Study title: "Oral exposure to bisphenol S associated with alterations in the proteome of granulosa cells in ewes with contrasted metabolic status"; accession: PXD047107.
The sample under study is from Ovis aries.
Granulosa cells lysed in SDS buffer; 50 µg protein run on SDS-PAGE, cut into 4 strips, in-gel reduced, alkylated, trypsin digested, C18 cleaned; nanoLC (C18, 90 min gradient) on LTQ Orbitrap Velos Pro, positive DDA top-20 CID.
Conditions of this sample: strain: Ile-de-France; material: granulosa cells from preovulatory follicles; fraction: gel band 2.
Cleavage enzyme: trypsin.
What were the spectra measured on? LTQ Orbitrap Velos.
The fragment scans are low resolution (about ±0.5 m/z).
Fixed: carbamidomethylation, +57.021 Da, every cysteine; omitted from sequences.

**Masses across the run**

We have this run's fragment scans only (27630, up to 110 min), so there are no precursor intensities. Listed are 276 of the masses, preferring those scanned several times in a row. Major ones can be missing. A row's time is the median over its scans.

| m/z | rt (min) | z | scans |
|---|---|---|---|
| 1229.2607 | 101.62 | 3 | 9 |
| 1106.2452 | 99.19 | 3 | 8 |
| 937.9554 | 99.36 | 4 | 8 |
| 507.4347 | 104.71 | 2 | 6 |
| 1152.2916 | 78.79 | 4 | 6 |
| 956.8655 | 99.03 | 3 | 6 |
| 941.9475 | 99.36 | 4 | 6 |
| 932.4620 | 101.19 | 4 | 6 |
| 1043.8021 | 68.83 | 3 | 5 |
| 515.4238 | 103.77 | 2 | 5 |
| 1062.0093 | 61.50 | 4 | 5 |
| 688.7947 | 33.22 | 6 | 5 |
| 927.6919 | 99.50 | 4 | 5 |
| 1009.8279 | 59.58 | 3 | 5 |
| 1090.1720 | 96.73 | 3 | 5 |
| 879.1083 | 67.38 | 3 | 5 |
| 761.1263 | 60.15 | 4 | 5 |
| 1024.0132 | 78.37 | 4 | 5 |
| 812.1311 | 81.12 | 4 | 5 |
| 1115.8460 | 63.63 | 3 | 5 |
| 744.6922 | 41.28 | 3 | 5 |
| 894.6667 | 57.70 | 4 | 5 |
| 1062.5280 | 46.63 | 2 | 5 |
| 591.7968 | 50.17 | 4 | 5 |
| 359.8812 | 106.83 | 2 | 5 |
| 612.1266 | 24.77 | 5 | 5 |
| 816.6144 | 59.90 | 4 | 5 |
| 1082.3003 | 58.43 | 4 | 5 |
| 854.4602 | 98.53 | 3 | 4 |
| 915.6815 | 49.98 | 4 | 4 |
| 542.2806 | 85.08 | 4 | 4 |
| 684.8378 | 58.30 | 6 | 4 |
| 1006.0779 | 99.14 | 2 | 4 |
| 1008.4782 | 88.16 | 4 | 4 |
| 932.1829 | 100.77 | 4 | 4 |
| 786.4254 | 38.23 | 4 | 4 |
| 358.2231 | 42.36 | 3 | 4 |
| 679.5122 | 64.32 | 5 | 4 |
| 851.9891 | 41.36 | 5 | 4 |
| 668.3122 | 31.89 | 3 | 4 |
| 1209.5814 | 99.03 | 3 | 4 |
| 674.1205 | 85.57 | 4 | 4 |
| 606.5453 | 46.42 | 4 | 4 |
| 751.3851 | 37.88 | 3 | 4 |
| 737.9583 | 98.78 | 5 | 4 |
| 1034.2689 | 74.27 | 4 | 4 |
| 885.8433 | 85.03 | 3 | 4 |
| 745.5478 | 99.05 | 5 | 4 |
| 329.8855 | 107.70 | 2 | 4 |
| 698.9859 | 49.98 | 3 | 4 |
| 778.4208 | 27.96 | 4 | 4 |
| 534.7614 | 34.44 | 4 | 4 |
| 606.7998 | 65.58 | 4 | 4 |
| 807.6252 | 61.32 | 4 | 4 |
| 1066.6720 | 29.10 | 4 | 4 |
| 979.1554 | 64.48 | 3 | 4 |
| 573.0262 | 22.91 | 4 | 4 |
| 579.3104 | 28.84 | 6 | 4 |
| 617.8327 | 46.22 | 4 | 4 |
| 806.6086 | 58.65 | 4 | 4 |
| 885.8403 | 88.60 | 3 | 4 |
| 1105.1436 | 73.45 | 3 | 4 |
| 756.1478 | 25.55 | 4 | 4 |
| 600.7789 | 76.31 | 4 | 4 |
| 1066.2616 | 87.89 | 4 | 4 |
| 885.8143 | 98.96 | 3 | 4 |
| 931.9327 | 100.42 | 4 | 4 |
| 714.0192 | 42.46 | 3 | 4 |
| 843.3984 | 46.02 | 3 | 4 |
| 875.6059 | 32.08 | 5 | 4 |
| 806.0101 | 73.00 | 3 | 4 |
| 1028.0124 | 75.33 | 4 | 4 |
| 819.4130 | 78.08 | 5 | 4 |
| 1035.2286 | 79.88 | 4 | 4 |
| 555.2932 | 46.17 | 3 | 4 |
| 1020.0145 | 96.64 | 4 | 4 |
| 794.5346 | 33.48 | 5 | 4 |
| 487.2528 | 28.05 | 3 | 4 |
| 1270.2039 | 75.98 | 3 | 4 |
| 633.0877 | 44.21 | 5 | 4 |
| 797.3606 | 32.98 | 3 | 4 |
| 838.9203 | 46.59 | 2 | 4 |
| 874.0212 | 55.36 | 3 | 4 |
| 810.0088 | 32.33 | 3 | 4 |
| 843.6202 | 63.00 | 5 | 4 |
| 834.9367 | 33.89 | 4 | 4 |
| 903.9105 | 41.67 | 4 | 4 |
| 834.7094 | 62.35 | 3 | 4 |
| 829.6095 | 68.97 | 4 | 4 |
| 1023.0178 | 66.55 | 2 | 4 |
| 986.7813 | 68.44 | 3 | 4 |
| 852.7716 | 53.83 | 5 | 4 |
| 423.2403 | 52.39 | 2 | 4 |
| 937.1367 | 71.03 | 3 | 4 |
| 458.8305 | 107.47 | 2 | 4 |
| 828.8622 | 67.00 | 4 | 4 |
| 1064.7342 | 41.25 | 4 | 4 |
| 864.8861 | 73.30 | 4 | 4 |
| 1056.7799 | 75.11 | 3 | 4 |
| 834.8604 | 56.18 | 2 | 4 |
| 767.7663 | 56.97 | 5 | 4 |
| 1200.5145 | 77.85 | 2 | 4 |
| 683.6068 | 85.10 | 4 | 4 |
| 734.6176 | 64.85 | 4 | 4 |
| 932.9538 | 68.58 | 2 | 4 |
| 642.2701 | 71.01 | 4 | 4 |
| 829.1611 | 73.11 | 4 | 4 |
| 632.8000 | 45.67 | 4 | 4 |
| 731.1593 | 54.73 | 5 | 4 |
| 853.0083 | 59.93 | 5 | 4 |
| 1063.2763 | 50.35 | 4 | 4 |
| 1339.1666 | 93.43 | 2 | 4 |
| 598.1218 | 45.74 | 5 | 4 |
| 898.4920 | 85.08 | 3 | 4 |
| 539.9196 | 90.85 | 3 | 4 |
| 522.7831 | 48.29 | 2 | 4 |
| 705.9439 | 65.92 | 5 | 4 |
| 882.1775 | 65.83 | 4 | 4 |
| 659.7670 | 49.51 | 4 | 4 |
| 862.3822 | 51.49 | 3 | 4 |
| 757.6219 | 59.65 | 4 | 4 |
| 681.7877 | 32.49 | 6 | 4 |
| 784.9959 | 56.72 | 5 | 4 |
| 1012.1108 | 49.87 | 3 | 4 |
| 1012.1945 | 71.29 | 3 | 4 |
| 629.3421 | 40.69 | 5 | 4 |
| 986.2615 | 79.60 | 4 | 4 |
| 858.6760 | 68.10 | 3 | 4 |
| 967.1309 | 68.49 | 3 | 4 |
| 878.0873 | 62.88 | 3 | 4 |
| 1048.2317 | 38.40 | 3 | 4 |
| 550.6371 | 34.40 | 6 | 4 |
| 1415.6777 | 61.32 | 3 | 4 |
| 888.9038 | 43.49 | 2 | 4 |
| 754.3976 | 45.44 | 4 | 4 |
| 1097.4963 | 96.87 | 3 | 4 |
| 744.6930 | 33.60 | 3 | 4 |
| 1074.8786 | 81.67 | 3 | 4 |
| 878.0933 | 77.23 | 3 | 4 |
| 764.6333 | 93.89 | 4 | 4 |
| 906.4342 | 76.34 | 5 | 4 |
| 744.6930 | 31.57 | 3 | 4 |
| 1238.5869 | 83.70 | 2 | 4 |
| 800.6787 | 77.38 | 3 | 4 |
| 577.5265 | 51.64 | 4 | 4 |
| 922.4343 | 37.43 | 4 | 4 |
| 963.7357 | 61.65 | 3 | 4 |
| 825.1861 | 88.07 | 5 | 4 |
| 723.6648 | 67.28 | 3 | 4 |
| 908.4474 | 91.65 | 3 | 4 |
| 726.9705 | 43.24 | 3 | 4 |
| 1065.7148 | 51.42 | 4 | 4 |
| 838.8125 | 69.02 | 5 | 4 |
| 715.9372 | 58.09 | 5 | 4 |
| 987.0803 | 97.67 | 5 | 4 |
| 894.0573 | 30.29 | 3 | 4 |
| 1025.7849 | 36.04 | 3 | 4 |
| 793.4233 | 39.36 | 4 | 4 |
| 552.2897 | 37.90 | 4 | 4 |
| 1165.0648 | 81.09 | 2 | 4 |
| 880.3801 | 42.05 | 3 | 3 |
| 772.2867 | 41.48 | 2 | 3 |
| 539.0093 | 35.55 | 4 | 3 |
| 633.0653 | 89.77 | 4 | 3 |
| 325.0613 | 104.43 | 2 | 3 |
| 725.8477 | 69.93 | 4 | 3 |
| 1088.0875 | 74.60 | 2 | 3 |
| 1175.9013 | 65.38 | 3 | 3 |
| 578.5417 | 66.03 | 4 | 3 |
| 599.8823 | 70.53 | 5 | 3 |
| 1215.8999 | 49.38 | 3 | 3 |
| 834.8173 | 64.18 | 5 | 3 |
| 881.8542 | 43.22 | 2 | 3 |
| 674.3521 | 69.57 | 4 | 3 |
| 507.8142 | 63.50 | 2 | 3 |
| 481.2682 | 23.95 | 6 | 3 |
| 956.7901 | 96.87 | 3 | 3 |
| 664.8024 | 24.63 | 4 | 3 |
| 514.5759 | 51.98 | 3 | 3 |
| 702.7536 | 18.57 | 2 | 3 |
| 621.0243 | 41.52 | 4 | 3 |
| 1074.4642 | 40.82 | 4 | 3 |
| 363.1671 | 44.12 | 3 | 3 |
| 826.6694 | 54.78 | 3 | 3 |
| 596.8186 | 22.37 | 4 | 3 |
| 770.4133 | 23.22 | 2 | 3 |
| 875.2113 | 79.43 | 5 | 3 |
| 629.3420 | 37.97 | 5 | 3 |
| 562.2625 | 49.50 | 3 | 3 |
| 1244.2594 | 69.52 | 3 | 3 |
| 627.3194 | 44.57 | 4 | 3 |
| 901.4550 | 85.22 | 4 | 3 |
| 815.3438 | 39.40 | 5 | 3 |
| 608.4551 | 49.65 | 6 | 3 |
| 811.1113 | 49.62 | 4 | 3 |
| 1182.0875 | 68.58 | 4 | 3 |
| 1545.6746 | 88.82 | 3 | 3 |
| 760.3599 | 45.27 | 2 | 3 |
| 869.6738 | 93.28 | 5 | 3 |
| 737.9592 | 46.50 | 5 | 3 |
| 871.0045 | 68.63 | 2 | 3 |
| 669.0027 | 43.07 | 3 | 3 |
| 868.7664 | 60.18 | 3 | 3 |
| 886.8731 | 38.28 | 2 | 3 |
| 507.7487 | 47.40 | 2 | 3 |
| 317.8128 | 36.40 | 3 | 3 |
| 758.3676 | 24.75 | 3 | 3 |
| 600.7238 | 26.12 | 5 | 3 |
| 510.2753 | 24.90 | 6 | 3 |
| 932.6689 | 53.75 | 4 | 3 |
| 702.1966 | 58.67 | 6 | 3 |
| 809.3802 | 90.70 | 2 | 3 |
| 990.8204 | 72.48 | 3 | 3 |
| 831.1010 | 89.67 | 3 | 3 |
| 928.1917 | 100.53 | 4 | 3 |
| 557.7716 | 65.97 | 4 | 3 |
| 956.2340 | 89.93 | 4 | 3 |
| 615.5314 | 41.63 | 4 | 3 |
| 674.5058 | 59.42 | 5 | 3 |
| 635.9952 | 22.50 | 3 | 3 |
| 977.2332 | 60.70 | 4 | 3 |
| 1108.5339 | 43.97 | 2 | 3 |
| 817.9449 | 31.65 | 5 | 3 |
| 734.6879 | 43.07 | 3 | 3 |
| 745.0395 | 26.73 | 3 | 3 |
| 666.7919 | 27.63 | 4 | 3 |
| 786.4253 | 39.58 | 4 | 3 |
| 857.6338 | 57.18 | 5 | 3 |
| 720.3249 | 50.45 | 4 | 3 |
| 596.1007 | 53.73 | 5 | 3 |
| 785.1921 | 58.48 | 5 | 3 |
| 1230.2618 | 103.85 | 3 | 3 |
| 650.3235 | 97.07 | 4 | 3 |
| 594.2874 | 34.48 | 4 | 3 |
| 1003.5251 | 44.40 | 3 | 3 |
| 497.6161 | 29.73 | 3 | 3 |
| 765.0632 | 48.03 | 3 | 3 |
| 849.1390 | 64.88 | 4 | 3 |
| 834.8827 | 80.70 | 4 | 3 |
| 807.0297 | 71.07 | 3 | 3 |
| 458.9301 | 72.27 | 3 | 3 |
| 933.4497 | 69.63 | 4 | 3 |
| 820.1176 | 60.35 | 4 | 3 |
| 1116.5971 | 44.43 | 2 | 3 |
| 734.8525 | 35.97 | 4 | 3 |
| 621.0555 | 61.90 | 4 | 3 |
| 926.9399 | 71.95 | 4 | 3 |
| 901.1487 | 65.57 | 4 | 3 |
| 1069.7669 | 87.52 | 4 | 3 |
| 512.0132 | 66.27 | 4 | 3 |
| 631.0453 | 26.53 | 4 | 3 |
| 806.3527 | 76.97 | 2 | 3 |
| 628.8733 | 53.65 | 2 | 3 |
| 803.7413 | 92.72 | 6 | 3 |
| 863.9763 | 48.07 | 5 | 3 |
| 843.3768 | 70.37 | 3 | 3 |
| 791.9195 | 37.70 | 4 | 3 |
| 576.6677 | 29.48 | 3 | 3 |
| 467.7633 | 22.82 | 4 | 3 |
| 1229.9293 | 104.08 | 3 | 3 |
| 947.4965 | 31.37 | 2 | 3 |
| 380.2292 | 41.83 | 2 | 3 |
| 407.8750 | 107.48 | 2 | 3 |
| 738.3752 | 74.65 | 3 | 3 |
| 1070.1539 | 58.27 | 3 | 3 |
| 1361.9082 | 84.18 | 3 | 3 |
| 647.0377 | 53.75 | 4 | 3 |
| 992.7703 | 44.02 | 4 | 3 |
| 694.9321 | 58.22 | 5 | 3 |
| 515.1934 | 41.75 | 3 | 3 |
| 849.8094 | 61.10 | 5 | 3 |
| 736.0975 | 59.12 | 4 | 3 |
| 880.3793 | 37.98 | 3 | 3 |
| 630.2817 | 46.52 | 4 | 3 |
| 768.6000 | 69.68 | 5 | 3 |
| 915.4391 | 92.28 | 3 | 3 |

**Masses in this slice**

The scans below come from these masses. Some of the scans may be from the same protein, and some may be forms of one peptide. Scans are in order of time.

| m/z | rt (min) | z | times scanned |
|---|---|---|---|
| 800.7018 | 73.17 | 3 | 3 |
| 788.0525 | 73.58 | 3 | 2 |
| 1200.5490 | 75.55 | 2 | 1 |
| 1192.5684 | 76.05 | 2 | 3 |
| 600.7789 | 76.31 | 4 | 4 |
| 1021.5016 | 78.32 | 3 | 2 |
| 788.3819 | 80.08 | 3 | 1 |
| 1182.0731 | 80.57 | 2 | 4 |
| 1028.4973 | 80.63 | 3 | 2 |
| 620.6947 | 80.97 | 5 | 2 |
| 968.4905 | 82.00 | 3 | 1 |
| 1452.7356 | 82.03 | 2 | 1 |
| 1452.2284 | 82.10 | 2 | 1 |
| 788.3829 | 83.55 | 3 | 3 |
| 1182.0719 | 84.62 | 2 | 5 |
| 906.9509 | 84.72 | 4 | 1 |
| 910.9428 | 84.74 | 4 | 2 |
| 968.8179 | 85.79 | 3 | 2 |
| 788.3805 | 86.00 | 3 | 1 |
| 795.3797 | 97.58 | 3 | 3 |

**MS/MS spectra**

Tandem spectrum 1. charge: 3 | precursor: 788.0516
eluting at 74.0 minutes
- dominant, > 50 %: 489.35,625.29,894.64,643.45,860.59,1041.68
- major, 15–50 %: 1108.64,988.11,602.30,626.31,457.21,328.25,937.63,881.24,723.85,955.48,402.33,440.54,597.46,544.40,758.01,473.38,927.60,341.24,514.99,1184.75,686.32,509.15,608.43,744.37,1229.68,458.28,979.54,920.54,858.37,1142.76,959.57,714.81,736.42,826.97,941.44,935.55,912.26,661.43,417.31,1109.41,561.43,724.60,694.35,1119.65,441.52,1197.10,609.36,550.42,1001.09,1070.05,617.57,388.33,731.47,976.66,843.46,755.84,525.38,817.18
Matched peaks: 489.35 = y4; 625.29 = b6-H2O; 894.64 = y7; 643.45 = b6; 860.59 = y15 2+; 1041.68 = y8; 1108.64 = b20 2+; 988.11 = b18 2+; 602.30 = y5; 626.31 = b6-H2O 13C; 457.21 = b4; 328.25 = b3; 937.63 = b17 2+; 881.24 = b16 2+; 544.40 = b5; 514.99 = b10-H2O 2+; 1229.68 = y10; 858.37 = b8; 1142.76 = y9; 959.57 = b9; 941.44 = b9-H2O; 661.43 = b13 2+; 388.33 = y3; 817.18 = y14 2+
Proposed peptides:
1. NNVESVSQTSSSTFEYITQLK [0.99]
Source protein: Fibrinogen beta chain (JEQ12_007054, A0A836CUX2)

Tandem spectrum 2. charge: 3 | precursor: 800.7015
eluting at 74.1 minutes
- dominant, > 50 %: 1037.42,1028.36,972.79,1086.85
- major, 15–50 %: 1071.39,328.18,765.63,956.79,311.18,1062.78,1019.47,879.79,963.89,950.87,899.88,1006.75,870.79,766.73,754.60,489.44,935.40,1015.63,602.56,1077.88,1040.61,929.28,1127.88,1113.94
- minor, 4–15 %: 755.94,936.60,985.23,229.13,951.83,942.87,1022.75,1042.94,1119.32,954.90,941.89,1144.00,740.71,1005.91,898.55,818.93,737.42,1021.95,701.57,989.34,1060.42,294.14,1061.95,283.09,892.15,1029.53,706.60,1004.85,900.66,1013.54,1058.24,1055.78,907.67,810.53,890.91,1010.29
Matched peaks: 1037.42 = y18 2+; 972.79 = y17 2+; 1086.85 = y19 2+; 1071.39 = b19 2+; 328.18 = b3; 765.63 = y6; 956.79 = b17 2+; 311.18 = b3-NH3; 879.79 = y15 2+; 766.73 = y6 13C; 489.44 = y4; 602.56 = y5; 929.28 = y16 2+; 1127.88 = b20 2+; 229.13 = b2; 1144.00 = y20 2+
Proposed peptides:
1. NNVESVSQTSSSTFEYITQLK, carrying a calcium ion in place of two protons (+37.947 Da) at an undetermined site [0.40]
2. anything else [0.60]
Source protein: Fibrinogen beta chain (JEQ12_007054, A0A836CUX2), if the peptide is right

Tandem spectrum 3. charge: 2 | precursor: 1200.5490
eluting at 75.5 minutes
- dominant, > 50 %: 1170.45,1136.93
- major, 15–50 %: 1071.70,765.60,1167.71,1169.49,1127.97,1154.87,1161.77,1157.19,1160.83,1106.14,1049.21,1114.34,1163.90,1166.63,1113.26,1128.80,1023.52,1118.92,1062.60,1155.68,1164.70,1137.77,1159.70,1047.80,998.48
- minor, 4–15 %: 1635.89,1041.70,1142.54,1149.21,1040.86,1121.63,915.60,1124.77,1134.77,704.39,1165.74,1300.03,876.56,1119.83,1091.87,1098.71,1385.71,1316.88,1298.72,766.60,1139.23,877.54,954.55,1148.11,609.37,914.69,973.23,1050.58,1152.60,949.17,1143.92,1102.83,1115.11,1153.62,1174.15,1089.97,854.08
Matched peaks: 765.60 = y6; 1023.52 = y8-H2O; 1041.70 = y8; 1142.54 = y9; 876.56 = y7-H2O; 1385.71 = y12-H2O; 766.60 = y6 13C
Proposed peptides:
1. NNVESVSQTSSSTFEYITQLK plus a calcium ion in place of two protons (+37.947 Da), site not determined [0.40]
2. anything else [0.60]
Source protein: Fibrinogen beta chain (JEQ12_007054, A0A836CUX2), if the peptide is right

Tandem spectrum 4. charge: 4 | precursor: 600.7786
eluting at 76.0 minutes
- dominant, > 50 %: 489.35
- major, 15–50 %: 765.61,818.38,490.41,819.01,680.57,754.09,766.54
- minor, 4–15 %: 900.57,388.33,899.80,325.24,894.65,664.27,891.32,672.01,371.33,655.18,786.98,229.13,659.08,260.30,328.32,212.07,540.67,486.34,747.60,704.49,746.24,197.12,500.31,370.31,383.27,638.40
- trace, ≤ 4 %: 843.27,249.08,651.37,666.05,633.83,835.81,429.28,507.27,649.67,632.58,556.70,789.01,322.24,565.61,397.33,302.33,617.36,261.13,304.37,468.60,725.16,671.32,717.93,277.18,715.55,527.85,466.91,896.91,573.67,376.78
Compared with scan 1, this peptide measures about 37.95 Da heavier. The peaks in common include that scan's b3, y3 and y4. Shifted by that mass, divided by the ion's charge: that scan's b16 2+ to 899.80.
Matched peaks: 489.35 = y4; 765.61 = y6; 818.38 = b15 2+; 490.41 = y4 13C; 766.54 = y6 13C; 388.33 = y3; 899.80 = b16 2+; 371.33 = y3-NH3; 229.13 = b2; 260.30 = y2; 328.32 = b3; 370.31 = y3-H2O
Proposed peptides:
1. NNVESVSQTSSSTFEYITQLK with a potassium ion in place of a proton (+37.956 Da) (unlocalised) [0.90]
Source protein: Fibrinogen beta chain (JEQ12_007054, A0A836CUX2)

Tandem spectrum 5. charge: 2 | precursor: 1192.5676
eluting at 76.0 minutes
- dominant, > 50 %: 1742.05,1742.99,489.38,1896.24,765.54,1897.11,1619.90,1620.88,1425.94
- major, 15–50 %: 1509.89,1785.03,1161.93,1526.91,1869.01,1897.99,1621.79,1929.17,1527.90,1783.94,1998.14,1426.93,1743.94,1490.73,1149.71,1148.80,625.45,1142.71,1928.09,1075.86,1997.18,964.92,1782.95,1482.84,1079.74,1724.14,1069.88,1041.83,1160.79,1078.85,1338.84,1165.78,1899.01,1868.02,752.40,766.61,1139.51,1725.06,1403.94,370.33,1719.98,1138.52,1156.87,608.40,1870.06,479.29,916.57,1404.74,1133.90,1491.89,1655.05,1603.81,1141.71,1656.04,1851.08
Matched peaks: -
Proposed peptides: none found

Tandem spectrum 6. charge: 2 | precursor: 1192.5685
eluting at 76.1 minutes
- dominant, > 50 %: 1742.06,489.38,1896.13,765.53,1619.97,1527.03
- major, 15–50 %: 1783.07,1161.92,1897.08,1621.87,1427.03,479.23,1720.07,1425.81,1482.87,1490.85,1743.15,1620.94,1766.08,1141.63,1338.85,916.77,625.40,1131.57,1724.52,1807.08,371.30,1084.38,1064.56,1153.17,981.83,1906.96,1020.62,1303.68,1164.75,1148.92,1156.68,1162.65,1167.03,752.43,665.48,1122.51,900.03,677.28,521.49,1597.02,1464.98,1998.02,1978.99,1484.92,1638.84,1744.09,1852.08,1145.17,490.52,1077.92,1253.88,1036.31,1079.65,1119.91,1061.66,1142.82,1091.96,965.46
Matched peaks: 489.38 = y4; 1896.13 = b17; 765.53 = y6; 1619.97 = b15; 1783.07 = b16; 1897.08 = b17 13C; 479.23 = b4; 1720.07 = y15; 1490.85 = b14; 1620.94 = b15 13C; 371.30 = y3-NH3; 981.83 = b9; 752.43 = b7; 665.48 = b6; 1978.99 = b18-H2O; 490.52 = y4 13C
Proposed peptides:
1. NNVESVSQTSSSTFEYITQLK, carrying a sodium ion in place of a proton (+21.982 Da) at an undetermined site [0.40]
2. anything else [0.60]
Source protein: Fibrinogen beta chain (JEQ12_007054, A0A836CUX2), if the peptide is right

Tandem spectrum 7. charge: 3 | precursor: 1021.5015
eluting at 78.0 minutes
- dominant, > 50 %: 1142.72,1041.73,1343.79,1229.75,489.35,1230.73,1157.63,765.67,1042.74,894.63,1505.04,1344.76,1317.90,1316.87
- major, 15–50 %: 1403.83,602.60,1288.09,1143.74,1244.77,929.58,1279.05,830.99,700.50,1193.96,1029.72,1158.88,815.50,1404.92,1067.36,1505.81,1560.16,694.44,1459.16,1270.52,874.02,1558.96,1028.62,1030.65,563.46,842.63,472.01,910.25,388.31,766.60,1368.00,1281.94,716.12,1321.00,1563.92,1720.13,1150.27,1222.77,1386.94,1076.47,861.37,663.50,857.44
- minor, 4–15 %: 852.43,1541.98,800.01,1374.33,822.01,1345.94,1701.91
Relative to scan 1, this peptide measures about 700.35 Da heavier. Recurring here: that scan's y3, y4, y5, y7, y8, y9 and y10. Shifted by that mass: scan 1's b3 to 1028.62 (b9 here), b4 to 1157.63 (b10 here), b5 to 1244.77 (b11 here), b6 to 1343.79 (b12 here), b8 to 1558.96 (b14 here).
Matched peaks: 1142.72 = y9; 1041.73 = y8; 1343.79 = b12; 1229.75 = y10; 489.35 = y4; 1230.73 = y10 13C; 1157.63 = b10; 765.67 = y6; 1042.74 = y8 13C; 894.63 = y7; 1505.04 = y13; 1344.76 = b12 13C; 1316.87 = y11 or y23 2+; 1403.83 = y12; 602.60 = y5; 1288.09 = b23 2+; 1143.74 = y9 13C; 1244.77 = b11; 929.58 = b8; 700.50 = b6; 815.50 = b7; 1404.92 = y12 13C; 1459.16 = b26 2+; 874.02 = b16 2+; 1558.96 = b14; 1028.62 = b9; 910.25 = y16 2+; 388.31 = y3; 766.60 = y6 13C; 716.12 = b13 2+; 1374.33 = y24 2+
Proposed peptides:
1. SVEDLRN(deam)NVESVSQTSSSTFEYITQLK [0.55]
2. SVEDLRNN(deam)VESVSQTSSSTFEYITQLK [0.40]
Localization is not certain.
Source protein: Fibrinogen beta chain (JEQ12_007054, A0A836CUX2)

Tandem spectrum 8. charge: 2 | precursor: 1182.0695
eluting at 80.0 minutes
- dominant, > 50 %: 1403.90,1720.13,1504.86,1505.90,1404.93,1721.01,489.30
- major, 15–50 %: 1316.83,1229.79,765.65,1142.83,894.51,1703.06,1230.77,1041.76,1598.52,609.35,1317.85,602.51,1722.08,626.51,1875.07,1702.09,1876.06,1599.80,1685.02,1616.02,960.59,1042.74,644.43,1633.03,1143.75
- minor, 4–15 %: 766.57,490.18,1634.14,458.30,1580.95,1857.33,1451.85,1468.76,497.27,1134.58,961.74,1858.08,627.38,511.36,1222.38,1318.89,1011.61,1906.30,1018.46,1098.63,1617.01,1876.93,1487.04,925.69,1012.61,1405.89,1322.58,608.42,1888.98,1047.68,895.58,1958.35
Matched peaks: 1403.90 = y12; 1720.13 = y15; 1504.86 = y13; 1505.90 = y13 13C; 1404.93 = y12 13C; 1721.01 = y15 13C; 489.30 = y4; 1316.83 = y11; 1229.79 = y10; 765.65 = y6; 1142.83 = y9; 894.51 = y7; 1230.77 = y10 13C; 1041.76 = y8; 1317.85 = y11 13C; 602.51 = y5; 626.51 = b6-H2O; 1875.07 = b17; 1876.06 = b17 13C; 1616.02 = y14-NH3; 960.59 = b9; 1042.74 = y8 13C; 644.43 = b6; 1633.03 = y14; 1143.75 = y9 13C; 766.57 = y6 13C; 490.18 = y4 13C; 1634.14 = y14 13C; 458.30 = b4; 1580.95 = b15-H2O; 1451.85 = b14-H2O; 1134.58 = b11; 961.74 = b9 13C; 1906.30 = y17; 1018.46 = y18 2+; 1617.01 = y14-NH3 13C; 1322.58 = b13; 1888.98 = y17-NH3; 1047.68 = b10; 895.58 = y7 13C
Proposed peptides:
1. NN(deam)VESVSQTSSSTFEYITQLK [0.50]
2. N(deam)NVESVSQTSSSTFEYITQLK [0.45]
Localization is not certain.
Source protein: Fibrinogen beta chain (JEQ12_007054, A0A836CUX2)

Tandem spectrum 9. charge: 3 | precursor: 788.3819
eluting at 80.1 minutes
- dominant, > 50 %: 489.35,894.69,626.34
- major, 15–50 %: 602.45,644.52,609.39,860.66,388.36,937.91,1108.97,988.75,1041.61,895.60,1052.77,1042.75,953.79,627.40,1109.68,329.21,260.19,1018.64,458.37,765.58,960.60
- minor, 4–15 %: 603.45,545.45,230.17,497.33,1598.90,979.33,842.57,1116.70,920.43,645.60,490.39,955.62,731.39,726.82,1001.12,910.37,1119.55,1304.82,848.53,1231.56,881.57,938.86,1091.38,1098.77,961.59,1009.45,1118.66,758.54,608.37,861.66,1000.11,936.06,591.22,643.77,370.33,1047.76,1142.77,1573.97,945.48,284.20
Compared with scan 1, the neutral mass is about 0.99 Da heavier. Recurring here: scan 1's b20 2+, y3, y4, y5, y7, y8, y9 and y15 2+.
Matched peaks: 489.35 = y4; 894.69 = y7; 626.34 = b6-H2O; 602.45 = y5; 644.52 = b6; 860.66 = y15 2+; 388.36 = y3; 937.91 = b17 2+; 1108.97 = b20 2+; 988.75 = b18 2+; 1041.61 = y8; 895.60 = y7 13C; 1052.77 = b19 2+; 1042.75 = y8 13C; 953.79 = y17 2+; 329.21 = b3; 260.19 = y2; 458.37 = b4; 765.58 = y6; 960.60 = b9; 603.45 = y5 13C; 545.45 = b5; 230.17 = b2; 1598.90 = b15; 645.60 = b6 13C; 490.39 = y4 13C; 731.39 = b7; 910.37 = y16 2+; 881.57 = b16 2+; 961.59 = b9 13C; 370.33 = y3-H2O; 1047.76 = b10; 1142.77 = y9
Proposed peptides:
1. N(deam)NVESVSQTSSSTFEYITQLK [0.65]
2. NN(deam)VESVSQTSSSTFEYITQLK [0.30]
Localization is not certain.
Source protein: Fibrinogen beta chain (JEQ12_007054, A0A836CUX2)

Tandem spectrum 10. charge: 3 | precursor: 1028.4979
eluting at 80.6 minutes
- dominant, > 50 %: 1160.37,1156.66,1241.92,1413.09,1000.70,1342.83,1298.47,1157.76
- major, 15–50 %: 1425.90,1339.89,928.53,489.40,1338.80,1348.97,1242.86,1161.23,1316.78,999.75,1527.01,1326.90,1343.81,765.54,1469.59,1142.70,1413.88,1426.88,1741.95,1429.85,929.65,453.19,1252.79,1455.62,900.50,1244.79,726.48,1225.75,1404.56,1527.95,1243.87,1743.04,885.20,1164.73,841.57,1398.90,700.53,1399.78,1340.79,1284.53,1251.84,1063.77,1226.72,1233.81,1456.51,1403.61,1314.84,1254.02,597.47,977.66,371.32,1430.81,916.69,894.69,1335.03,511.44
Relative to scan 1, this peptide measures about 721.34 Da heavier. The peaks in common include scan 1's y4. Moved by the same mass, divided by the ion's charge: that scan's b16 2+ to 1241.92 (b22 2+ here), b17 2+ to 1298.47 (b23 2+ here), b18 2+ to 1348.97 (b24 2+ here), b20 2+ to 1469.59 (b26 2+ here).
Matched peaks: 1160.37 = b21 2+; 1156.66 = b10; 1241.92 = b22 2+; 1413.09 = b25 2+; 1342.83 = b12; 1298.47 = b23 2+; 1157.76 = b10 13C; 1425.90 = y12; 1339.89 = b24-H2O 2+; 928.53 = b8; 489.40 = y4; 1338.80 = y11; 1348.97 = b24 2+; 999.75 = y26 3+; 1527.01 = y13; 1343.81 = b12 13C; 765.54 = y6; 1469.59 = b26 2+; 1426.88 = y12 13C; 1741.95 = y15; 1429.85 = b13; 929.65 = b8 13C; 1225.75 = b11-H2O; 1527.95 = y13 13C; 1743.04 = y15 13C; 885.20 = y23 3+; 1164.73 = y9; 700.53 = b6; 1251.84 = y10; 1063.77 = y8; 371.32 = y3-NH3; 1430.81 = b13 13C; 916.69 = y7
Proposed peptides:
1. SVEDLRNNVESVSQTSSSTFEYITQLK with a sodium ion in place of a proton (+21.982 Da); the site is not settled [0.90]
Source protein: Fibrinogen beta chain (JEQ12_007054, A0A836CUX2)

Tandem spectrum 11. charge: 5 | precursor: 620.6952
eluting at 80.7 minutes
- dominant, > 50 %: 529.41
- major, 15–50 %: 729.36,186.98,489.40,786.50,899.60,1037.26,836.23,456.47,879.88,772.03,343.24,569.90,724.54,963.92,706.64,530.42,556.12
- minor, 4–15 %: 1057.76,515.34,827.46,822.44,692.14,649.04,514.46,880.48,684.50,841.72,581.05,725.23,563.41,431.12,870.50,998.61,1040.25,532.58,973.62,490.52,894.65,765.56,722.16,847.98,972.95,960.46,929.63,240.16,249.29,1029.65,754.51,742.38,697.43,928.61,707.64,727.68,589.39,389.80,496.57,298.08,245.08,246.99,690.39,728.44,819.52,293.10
Matched peaks: -
Proposed peptides: unidentified

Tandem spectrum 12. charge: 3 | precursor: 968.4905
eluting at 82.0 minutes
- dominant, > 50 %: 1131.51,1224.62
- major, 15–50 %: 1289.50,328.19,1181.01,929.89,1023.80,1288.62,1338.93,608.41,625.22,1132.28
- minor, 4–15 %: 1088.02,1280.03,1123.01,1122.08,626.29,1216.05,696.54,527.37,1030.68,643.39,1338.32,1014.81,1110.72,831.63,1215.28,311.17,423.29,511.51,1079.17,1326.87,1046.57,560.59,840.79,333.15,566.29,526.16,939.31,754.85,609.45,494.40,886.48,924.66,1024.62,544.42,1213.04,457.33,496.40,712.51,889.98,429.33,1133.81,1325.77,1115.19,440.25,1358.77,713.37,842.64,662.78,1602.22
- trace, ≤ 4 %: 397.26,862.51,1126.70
Compared with scan 1, the neutral mass is about 541.32 Da heavier. Shared peaks include scan 1's b3, b4, b5 and b6. Shifted by that mass, divided by the ion's charge: scan 1's y4 to 1030.68 (y8 here), y14 2+ to 1088.02 (y18 2+ here), y15 2+ to 1131.51 (y19 2+ here).
Matched peaks: 1131.51 = y19 2+; 1224.62 = y21 2+; 328.19 = b3; 1181.01 = y20 2+; 929.89 = y15 2+; 1023.80 = y17 2+; 1288.62 = y22 2+; 625.22 = b6-H2O; 1088.02 = y18 2+; 1280.03 = y22-H2O 2+ or y22-NH3 2+; 1122.08 = y19-H2O 2+; 527.37 = b5-NH3; 1030.68 = y8; 643.39 = b6; 1338.32 = y23 2+; 311.17 = b3-NH3; 1046.57 = b10; 333.15 = y2; 544.42 = b5; 457.33 = b4; 712.51 = b7-H2O; 440.25 = b4-NH3; 842.64 = y13 2+; 1126.70 = y9-NH3
Proposed peptides:
1. NNVESVSQTSSSTFEYITQLKNIWK [0.99]
Source protein: Fibrinogen beta chain (JEQ12_007054, A0A836CUX2)

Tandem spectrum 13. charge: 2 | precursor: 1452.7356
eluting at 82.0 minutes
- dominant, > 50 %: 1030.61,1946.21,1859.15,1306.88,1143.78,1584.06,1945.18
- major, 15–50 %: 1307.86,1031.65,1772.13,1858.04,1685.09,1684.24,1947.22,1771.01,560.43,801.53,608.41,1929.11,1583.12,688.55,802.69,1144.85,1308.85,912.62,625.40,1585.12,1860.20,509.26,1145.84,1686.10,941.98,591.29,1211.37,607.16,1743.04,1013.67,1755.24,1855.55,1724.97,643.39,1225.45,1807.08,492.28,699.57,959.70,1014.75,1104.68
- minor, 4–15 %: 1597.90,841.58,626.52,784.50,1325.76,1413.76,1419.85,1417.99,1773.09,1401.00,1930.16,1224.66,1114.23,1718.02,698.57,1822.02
Matched peaks: 1030.61 = y8; 1306.88 = y10; 1143.78 = y9; 1945.18 = y16; 1307.86 = y10 13C; 1031.65 = y8 13C; 1772.13 = y14 13C; 1858.04 = y15; 1685.09 = y13 13C; 1684.24 = y13; 1771.01 = y14; 560.43 = y4; 801.53 = y6; 688.55 = y5; 1144.85 = y9 13C; 912.62 = y7-NH3; 625.40 = b6-H2O; 1013.67 = y8-NH3; 643.39 = b6; 1597.90 = b15; 841.58 = b8-NH3; 784.50 = y6-NH3; 1417.99 = y11-H2O
Proposed peptides:
1. NNVESVSQTSSSTFEYITQLKNIWK isolated at M+1 [0.85]
2. anything else [0.15]
Source protein: Fibrinogen beta chain (JEQ12_007054, A0A836CUX2)

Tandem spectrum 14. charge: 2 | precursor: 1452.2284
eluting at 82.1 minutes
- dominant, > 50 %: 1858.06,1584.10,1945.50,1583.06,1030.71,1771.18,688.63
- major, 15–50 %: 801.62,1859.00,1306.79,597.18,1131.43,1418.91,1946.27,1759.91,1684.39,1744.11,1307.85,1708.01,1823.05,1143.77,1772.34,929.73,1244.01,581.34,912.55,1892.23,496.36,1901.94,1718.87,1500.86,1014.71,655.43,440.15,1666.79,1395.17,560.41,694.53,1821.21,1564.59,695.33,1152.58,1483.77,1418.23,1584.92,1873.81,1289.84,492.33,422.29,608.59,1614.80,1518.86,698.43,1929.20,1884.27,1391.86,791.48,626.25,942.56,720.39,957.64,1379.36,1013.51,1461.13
Relative to scan 1, the neutral mass is about 541.31 Da heavier. Moved by the same mass, divided by the ion's charge: scan 1's b20 2+ to 1379.36 (b24 2+ here), y3 to 929.73 (y7 here), y4 to 1030.71 (y8 here), y5 to 1143.77 (y9 here), y8 to 1583.06 (y12 here).
Matched peaks: 1858.06 = y15; 1584.10 = y12 13C; 1945.50 = y16; 1583.06 = y12; 1030.71 = y8; 1771.18 = y14; 688.63 = y5; 801.62 = y6; 1859.00 = y15 13C; 1306.79 = y10; 1131.43 = y19 2+; 1684.39 = y13; 1307.85 = y10 13C; 1143.77 = y9; 1772.34 = y14 13C; 929.73 = y7; 912.55 = y7-NH3; 1014.71 = y17-H2O 2+; 440.15 = b4-NH3; 560.41 = y4; 1873.81 = b17; 1289.84 = y10-NH3; 626.25 = b6-NH3; 942.56 = b9-NH3; 1379.36 = b24 2+
Proposed peptides:
1. NNVESVSQTSSSTFEYITQLKNIWK [0.99]
Source protein: Fibrinogen beta chain (JEQ12_007054, A0A836CUX2)

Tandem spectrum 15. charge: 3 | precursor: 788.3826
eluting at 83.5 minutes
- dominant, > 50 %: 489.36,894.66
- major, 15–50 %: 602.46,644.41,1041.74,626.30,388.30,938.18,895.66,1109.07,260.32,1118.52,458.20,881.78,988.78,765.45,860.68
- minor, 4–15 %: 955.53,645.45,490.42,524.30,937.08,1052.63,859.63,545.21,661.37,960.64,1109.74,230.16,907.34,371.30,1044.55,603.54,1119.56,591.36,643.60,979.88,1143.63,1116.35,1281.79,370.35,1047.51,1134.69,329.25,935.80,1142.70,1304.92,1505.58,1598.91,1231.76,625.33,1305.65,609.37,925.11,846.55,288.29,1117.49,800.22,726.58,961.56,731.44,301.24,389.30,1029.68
Compared with scan 1, this peptide measures about 0.99 Da heavier. Shared peaks include scan 1's b20 2+, y3, y4, y5, y7, y8, y9 and y15 2+.
Matched peaks: 489.36 = y4; 894.66 = y7; 602.46 = y5; 644.41 = b6; 1041.74 = y8; 626.30 = b6-H2O; 388.30 = y3; 938.18 = b17 2+; 895.66 = y7 13C; 1109.07 = b20 2+; 260.32 = y2; 458.20 = b4; 881.78 = b16 2+; 988.78 = b18 2+; 765.45 = y6; 860.68 = y15 2+; 645.45 = b6 13C; 490.42 = y4 13C; 524.30 = b10 2+; 1052.63 = b19 2+; 859.63 = b8; 545.21 = b5; 960.64 = b9; 230.16 = b2; 371.30 = y3-NH3; 603.54 = y5 13C; 370.35 = y3-H2O; 1047.51 = b10; 1134.69 = b11; 329.25 = b3; 1142.70 = y9; 1598.91 = b15; 1305.65 = b13-NH3; 800.22 = b15 2+; 726.58 = b14-H2O 2+; 961.56 = b9 13C; 731.44 = b7; 301.24 = a3; 389.30 = y3 13C
Proposed peptides:
1. N(deam)NVESVSQTSSSTFEYITQLK [0.70]
2. NN(deam)VESVSQTSSSTFEYITQLK [0.30]
Localization is not certain.
Source protein: Fibrinogen beta chain (JEQ12_007054, A0A836CUX2)

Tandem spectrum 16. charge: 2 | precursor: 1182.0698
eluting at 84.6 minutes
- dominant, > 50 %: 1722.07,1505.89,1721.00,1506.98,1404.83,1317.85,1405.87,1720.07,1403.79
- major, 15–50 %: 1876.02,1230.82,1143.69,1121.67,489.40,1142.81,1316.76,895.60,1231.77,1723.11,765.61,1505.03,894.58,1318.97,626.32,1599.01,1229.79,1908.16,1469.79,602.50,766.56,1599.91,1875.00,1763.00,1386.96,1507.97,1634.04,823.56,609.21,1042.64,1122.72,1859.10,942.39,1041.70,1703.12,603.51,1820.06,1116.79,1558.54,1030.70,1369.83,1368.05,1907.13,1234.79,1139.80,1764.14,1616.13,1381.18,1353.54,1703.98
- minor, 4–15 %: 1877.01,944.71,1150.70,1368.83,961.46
Relative to scan 1, the neutral mass is about 0.99 Da heavier. Shared peaks include scan 1's y4, y5, y7, y8, y9 and y10.
Matched peaks: 1722.07 = y15 13C; 1721.00 = y15; 1403.79 = y12; 489.40 = y4; 1142.81 = y9; 1316.76 = y11; 765.61 = y6; 1505.03 = y13; 894.58 = y7; 626.32 = b6-NH3; 1599.01 = b15; 1229.79 = y10; 1469.79 = b14; 602.50 = y5; 1599.91 = b15 13C; 1875.00 = b17; 1634.04 = y14; 942.39 = b9-H2O; 1041.70 = y8; 1820.06 = y16; 1030.70 = b10-NH3; 1907.13 = y17
Proposed peptides:
1. NNVESVSQ(deam)TSSSTFEYITQLK [0.55]
2. NN(deam)VESVSQTSSSTFEYITQLK [0.10]
3. N(deam)NVESVSQTSSSTFEYITQLK [0.05]
4. anything else [0.30]
Localization is not certain.
Source protein: Fibrinogen beta chain (JEQ12_007054, A0A836CUX2), if the peptide is right

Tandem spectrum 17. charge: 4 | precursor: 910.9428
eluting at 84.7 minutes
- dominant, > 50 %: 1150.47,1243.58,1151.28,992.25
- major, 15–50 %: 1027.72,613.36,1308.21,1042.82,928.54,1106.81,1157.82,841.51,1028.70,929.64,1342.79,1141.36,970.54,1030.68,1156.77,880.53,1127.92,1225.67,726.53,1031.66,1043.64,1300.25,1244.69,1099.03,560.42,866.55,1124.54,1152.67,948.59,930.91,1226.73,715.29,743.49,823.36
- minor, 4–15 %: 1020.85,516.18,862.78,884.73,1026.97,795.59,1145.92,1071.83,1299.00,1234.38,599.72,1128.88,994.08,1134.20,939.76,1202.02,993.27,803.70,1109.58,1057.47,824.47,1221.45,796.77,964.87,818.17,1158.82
Matched peaks: 1150.47 = y19 2+; 1243.58 = b11 or y21 2+; 992.25 = y16 2+; 1027.72 = b9; 1042.82 = y17 2+; 928.54 = b8; 1106.81 = y18 2+; 1028.70 = b9 13C; 929.64 = y7; 1342.79 = b12; 1030.68 = y8; 1156.77 = b10; 1225.67 = b11-H2O; 1031.66 = y8 13C; 560.42 = y4; 948.59 = y15 2+; 1226.73 = b11-H2O 13C
Proposed peptides:
1. SVEDLRNNVESVSQTSSSTFEYITQLKNIWK with a potassium ion in place of a proton (+37.956 Da) (unlocalised) [0.40]
2. anything else [0.60]
Source protein: Fibrinogen beta chain (JEQ12_007054, A0A836CUX2), if the peptide is right

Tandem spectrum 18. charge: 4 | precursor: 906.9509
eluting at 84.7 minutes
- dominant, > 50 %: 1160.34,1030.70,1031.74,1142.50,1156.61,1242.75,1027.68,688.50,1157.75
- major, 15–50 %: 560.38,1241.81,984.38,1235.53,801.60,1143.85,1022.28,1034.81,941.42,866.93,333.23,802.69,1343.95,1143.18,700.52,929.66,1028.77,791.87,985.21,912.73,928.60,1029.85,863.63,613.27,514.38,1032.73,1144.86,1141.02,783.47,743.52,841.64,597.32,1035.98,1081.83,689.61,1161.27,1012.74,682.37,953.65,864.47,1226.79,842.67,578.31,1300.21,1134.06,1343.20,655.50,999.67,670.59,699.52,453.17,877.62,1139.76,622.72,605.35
Relative to scan 10, this peptide measures about 541.30 Da heavier. The peaks in common include that scan's b6, b8, b10, b21 2+ and b22 2+. Moved by the same mass: that scan's y4 to 1030.70 (y8 here).
Matched peaks: 1160.34 = b21 2+; 1030.70 = y8; 1142.50 = y19 2+; 1156.61 = b10; 1027.68 = b9; 688.50 = y5; 1157.75 = b10 13C; 560.38 = y4; 1241.81 = b22 2+; 984.38 = y16 2+; 1235.53 = y21 2+; 801.60 = y6; 1143.85 = y9; 1034.81 = y17 2+; 866.93 = y22 3+; 333.23 = y2; 700.52 = b6; 929.66 = y7; 1028.77 = b9 13C; 928.60 = b8; 514.38 = b9 2+; 1144.86 = y9 13C; 689.61 = y5 13C; 1012.74 = y8-H2O; 682.37 = b6-H2O; 670.59 = y5-H2O; 622.72 = b11 2+
Proposed peptides:
1. SVEDLRNNVESVSQTSSSTFEYITQLKNIWK + a sodium ion in place of a proton (+21.982 Da) (site open) [0.90]
Source protein: Fibrinogen beta chain (JEQ12_007054, A0A836CUX2)

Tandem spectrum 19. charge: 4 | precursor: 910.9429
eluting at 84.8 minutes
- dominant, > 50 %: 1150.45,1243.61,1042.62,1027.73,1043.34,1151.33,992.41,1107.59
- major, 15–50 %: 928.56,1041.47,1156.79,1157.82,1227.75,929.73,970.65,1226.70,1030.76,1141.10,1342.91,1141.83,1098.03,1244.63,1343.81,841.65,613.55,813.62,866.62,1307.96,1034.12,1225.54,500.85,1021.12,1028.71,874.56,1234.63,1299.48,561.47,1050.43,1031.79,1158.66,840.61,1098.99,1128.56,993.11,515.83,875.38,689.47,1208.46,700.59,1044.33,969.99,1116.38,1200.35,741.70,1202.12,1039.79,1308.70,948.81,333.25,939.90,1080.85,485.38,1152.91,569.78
Matched peaks: 1150.45 = y19 2+; 1042.62 = y17 2+; 1027.73 = b9; 992.41 = y16 2+; 928.56 = b8; 1156.79 = b10; 1157.82 = b10 13C; 1226.70 = b11-NH3; 1030.76 = y8; 1342.91 = b12; 1343.81 = b12 13C; 1307.96 = y22 2+; 1028.71 = b9 13C; 1031.79 = y8 13C; 700.59 = b6; 948.81 = y15 2+; 333.25 = y2
Proposed peptides:
1. SVEDLRNNVESVSQTSSSTFEYITQLKNIWK with a potassium ion in place of a proton (+37.956 Da); the site is not settled [0.40]
2. anything else [0.60]
Source protein: Fibrinogen beta chain (JEQ12_007054, A0A836CUX2), if the peptide is right

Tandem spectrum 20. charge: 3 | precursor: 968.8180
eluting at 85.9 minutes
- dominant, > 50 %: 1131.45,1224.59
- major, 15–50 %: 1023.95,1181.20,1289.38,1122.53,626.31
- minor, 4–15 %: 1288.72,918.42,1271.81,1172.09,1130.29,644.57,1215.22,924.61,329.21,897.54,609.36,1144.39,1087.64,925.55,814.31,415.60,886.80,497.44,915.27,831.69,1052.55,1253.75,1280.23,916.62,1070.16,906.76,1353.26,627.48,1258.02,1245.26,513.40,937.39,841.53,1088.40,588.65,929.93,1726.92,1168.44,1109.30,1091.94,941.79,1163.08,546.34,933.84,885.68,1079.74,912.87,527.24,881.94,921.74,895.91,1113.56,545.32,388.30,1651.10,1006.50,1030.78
Matched peaks: 1131.45 = y19 2+; 1224.59 = y21 2+; 1023.95 = y17 2+; 1181.20 = y20 2+; 1289.38 = y22 2+; 1122.53 = y19-H2O 2+; 626.31 = b6-NH3; 1144.39 = y9; 1280.23 = y22-H2O 2+; 627.48 = b6-NH3 13C; 937.39 = b17 2+; 929.93 = y15 2+; 527.24 = b5-NH3
Proposed peptides:
1. NNVESVSQTSSSTFEYITQLKN(deam)IWK [0.25]
2. NN(deam)VESVSQTSSSTFEYITQLKNIWK [0.20]
3. N(deam)NVESVSQTSSSTFEYITQLKNIWK [0.20]
4. NNVESVSQTSSSTFEYITQ(deam)LKNIWK [0.10]
5. anything else [0.25]
Localization is not certain.
Source protein: Fibrinogen beta chain (JEQ12_007054, A0A836CUX2), if the peptide is right

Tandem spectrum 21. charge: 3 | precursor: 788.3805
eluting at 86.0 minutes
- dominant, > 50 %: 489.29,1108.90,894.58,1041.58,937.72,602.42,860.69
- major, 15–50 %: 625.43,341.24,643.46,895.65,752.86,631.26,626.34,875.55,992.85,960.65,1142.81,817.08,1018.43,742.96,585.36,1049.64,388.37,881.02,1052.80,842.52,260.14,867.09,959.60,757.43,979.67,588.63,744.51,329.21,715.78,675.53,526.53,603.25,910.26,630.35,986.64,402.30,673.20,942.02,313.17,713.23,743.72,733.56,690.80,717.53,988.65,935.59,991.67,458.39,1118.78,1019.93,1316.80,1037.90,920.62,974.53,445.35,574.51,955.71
Matched peaks: 489.29 = y4; 1108.90 = b20 2+; 894.58 = y7; 1041.58 = y8; 602.42 = y5; 625.43 = b6-H2O; 643.46 = b6; 895.65 = y7 13C; 752.86 = y13 2+; 960.65 = b9; 1142.81 = y9; 1018.43 = y18 2+; 388.37 = y3; 1052.80 = b19 2+; 842.52 = b8-NH3; 260.14 = y2; 979.67 = b18-H2O 2+; 603.25 = y5 13C; 988.65 = b18 2+; 1316.80 = y11
Proposed peptides:
1. NNVESVSQ(deam)TSSSTFEYITQLK [0.35]
2. N(deam)NVESVSQTSSSTFEYITQLK [0.35]
3. NN(deam)VESVSQTSSSTFEYITQLK [0.25]
Localization is not certain.
Source protein: Fibrinogen beta chain (JEQ12_007054, A0A836CUX2)

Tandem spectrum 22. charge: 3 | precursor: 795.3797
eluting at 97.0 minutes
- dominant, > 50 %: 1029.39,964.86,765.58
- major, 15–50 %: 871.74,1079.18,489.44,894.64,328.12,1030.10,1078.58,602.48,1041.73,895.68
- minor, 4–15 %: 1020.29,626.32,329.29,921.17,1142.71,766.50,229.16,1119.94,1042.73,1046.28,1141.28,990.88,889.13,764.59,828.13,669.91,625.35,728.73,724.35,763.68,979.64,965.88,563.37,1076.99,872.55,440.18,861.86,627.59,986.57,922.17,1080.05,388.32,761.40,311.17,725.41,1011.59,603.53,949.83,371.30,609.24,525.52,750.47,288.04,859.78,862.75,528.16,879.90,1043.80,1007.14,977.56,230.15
Matched peaks: -
Proposed peptides: unknown

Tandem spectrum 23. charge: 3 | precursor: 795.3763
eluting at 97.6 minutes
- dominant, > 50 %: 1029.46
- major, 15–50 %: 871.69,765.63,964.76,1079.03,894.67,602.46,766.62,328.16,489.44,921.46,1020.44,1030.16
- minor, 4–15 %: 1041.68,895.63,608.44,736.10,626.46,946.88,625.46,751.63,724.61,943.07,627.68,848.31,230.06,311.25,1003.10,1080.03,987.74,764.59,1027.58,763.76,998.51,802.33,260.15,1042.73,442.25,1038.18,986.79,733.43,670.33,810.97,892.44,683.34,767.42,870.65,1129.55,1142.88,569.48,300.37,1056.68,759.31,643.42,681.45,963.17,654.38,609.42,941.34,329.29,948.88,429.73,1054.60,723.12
Matched peaks: -
Proposed peptides: unknown

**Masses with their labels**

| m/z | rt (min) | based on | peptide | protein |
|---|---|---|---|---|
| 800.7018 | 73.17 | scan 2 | NNVESVSQTSSSTFEYITQLK with a calcium ion in place of two protons (+37.947 Da) (unlocalised) (only a guess) | Fibrinogen beta chain (A0A836CUX2), if the peptide is right |
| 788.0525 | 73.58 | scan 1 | NNVESVSQTSSSTFEYITQLK | Fibrinogen beta chain (A0A836CUX2) |
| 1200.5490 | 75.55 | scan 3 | NNVESVSQTSSSTFEYITQLK with a calcium ion in place of two protons (+37.947 Da) (unlocalised) (only a guess) | Fibrinogen beta chain (A0A836CUX2), if the peptide is right |
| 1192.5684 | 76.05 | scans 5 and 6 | NNVESVSQTSSSTFEYITQLK with a sodium ion in place of a proton (+21.982 Da); the site is not settled (only a guess) | Fibrinogen beta chain (A0A836CUX2), if the peptide is right |
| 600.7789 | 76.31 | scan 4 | NNVESVSQTSSSTFEYITQLK, carrying a potassium ion in place of a proton (+37.956 Da) at an undetermined site | Fibrinogen beta chain (A0A836CUX2) |
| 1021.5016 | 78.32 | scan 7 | SVEDLRN(deam)NVESVSQTSSSTFEYITQLK (site uncertain) | Fibrinogen beta chain (A0A836CUX2) |
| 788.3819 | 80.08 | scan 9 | N(deam)NVESVSQTSSSTFEYITQLK (site uncertain) | Fibrinogen beta chain (A0A836CUX2) |
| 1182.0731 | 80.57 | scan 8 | NN(deam)VESVSQTSSSTFEYITQLK (site uncertain) | Fibrinogen beta chain (A0A836CUX2) |
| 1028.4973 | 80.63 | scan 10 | SVEDLRNNVESVSQTSSSTFEYITQLK + a sodium ion in place of a proton (+21.982 Da) (site open) | Fibrinogen beta chain (A0A836CUX2) |
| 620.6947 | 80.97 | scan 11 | unknown | - |
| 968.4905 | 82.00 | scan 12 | NNVESVSQTSSSTFEYITQLKNIWK | Fibrinogen beta chain (A0A836CUX2) |
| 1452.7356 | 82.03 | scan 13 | NNVESVSQTSSSTFEYITQLKNIWK isolated at M+1 | Fibrinogen beta chain (A0A836CUX2) |
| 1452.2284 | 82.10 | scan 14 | NNVESVSQTSSSTFEYITQLKNIWK | Fibrinogen beta chain (A0A836CUX2) |
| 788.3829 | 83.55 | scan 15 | N(deam)NVESVSQTSSSTFEYITQLK (site uncertain) | Fibrinogen beta chain (A0A836CUX2) |
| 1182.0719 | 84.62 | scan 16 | NNVESVSQ(deam)TSSSTFEYITQLK (uncertain) | Fibrinogen beta chain (A0A836CUX2), if the peptide is right |
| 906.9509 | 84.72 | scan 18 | SVEDLRNNVESVSQTSSSTFEYITQLKNIWK + a sodium ion in place of a proton (+21.982 Da) (site open) | Fibrinogen beta chain (A0A836CUX2) |
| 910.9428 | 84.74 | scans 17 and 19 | SVEDLRNNVESVSQTSSSTFEYITQLKNIWK with a potassium ion in place of a proton (+37.956 Da) (unlocalised) (only a guess) | Fibrinogen beta chain (A0A836CUX2), if the peptide is right |
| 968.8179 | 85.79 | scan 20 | NNVESVSQTSSSTFEYITQLKN(deam)IWK (only a guess) | Fibrinogen beta chain (A0A836CUX2), if the peptide is right |
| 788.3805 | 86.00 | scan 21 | NNVESVSQ(deam)TSSSTFEYITQLK (site uncertain) | Fibrinogen beta chain (A0A836CUX2) |
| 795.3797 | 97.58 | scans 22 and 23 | unknown | - |

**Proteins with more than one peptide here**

- Scans 1, 4, 7, 8, 9, 10, 12, 13, 14, 15, 18 and 21: 4 peptides of Fibrinogen beta chain (JEQ12_007054, A0A836CUX2). These scans cover residues 129-159 of its 494 residues. Scans 2, 3, 6, 16, 17, 19 and 20 may belong here too.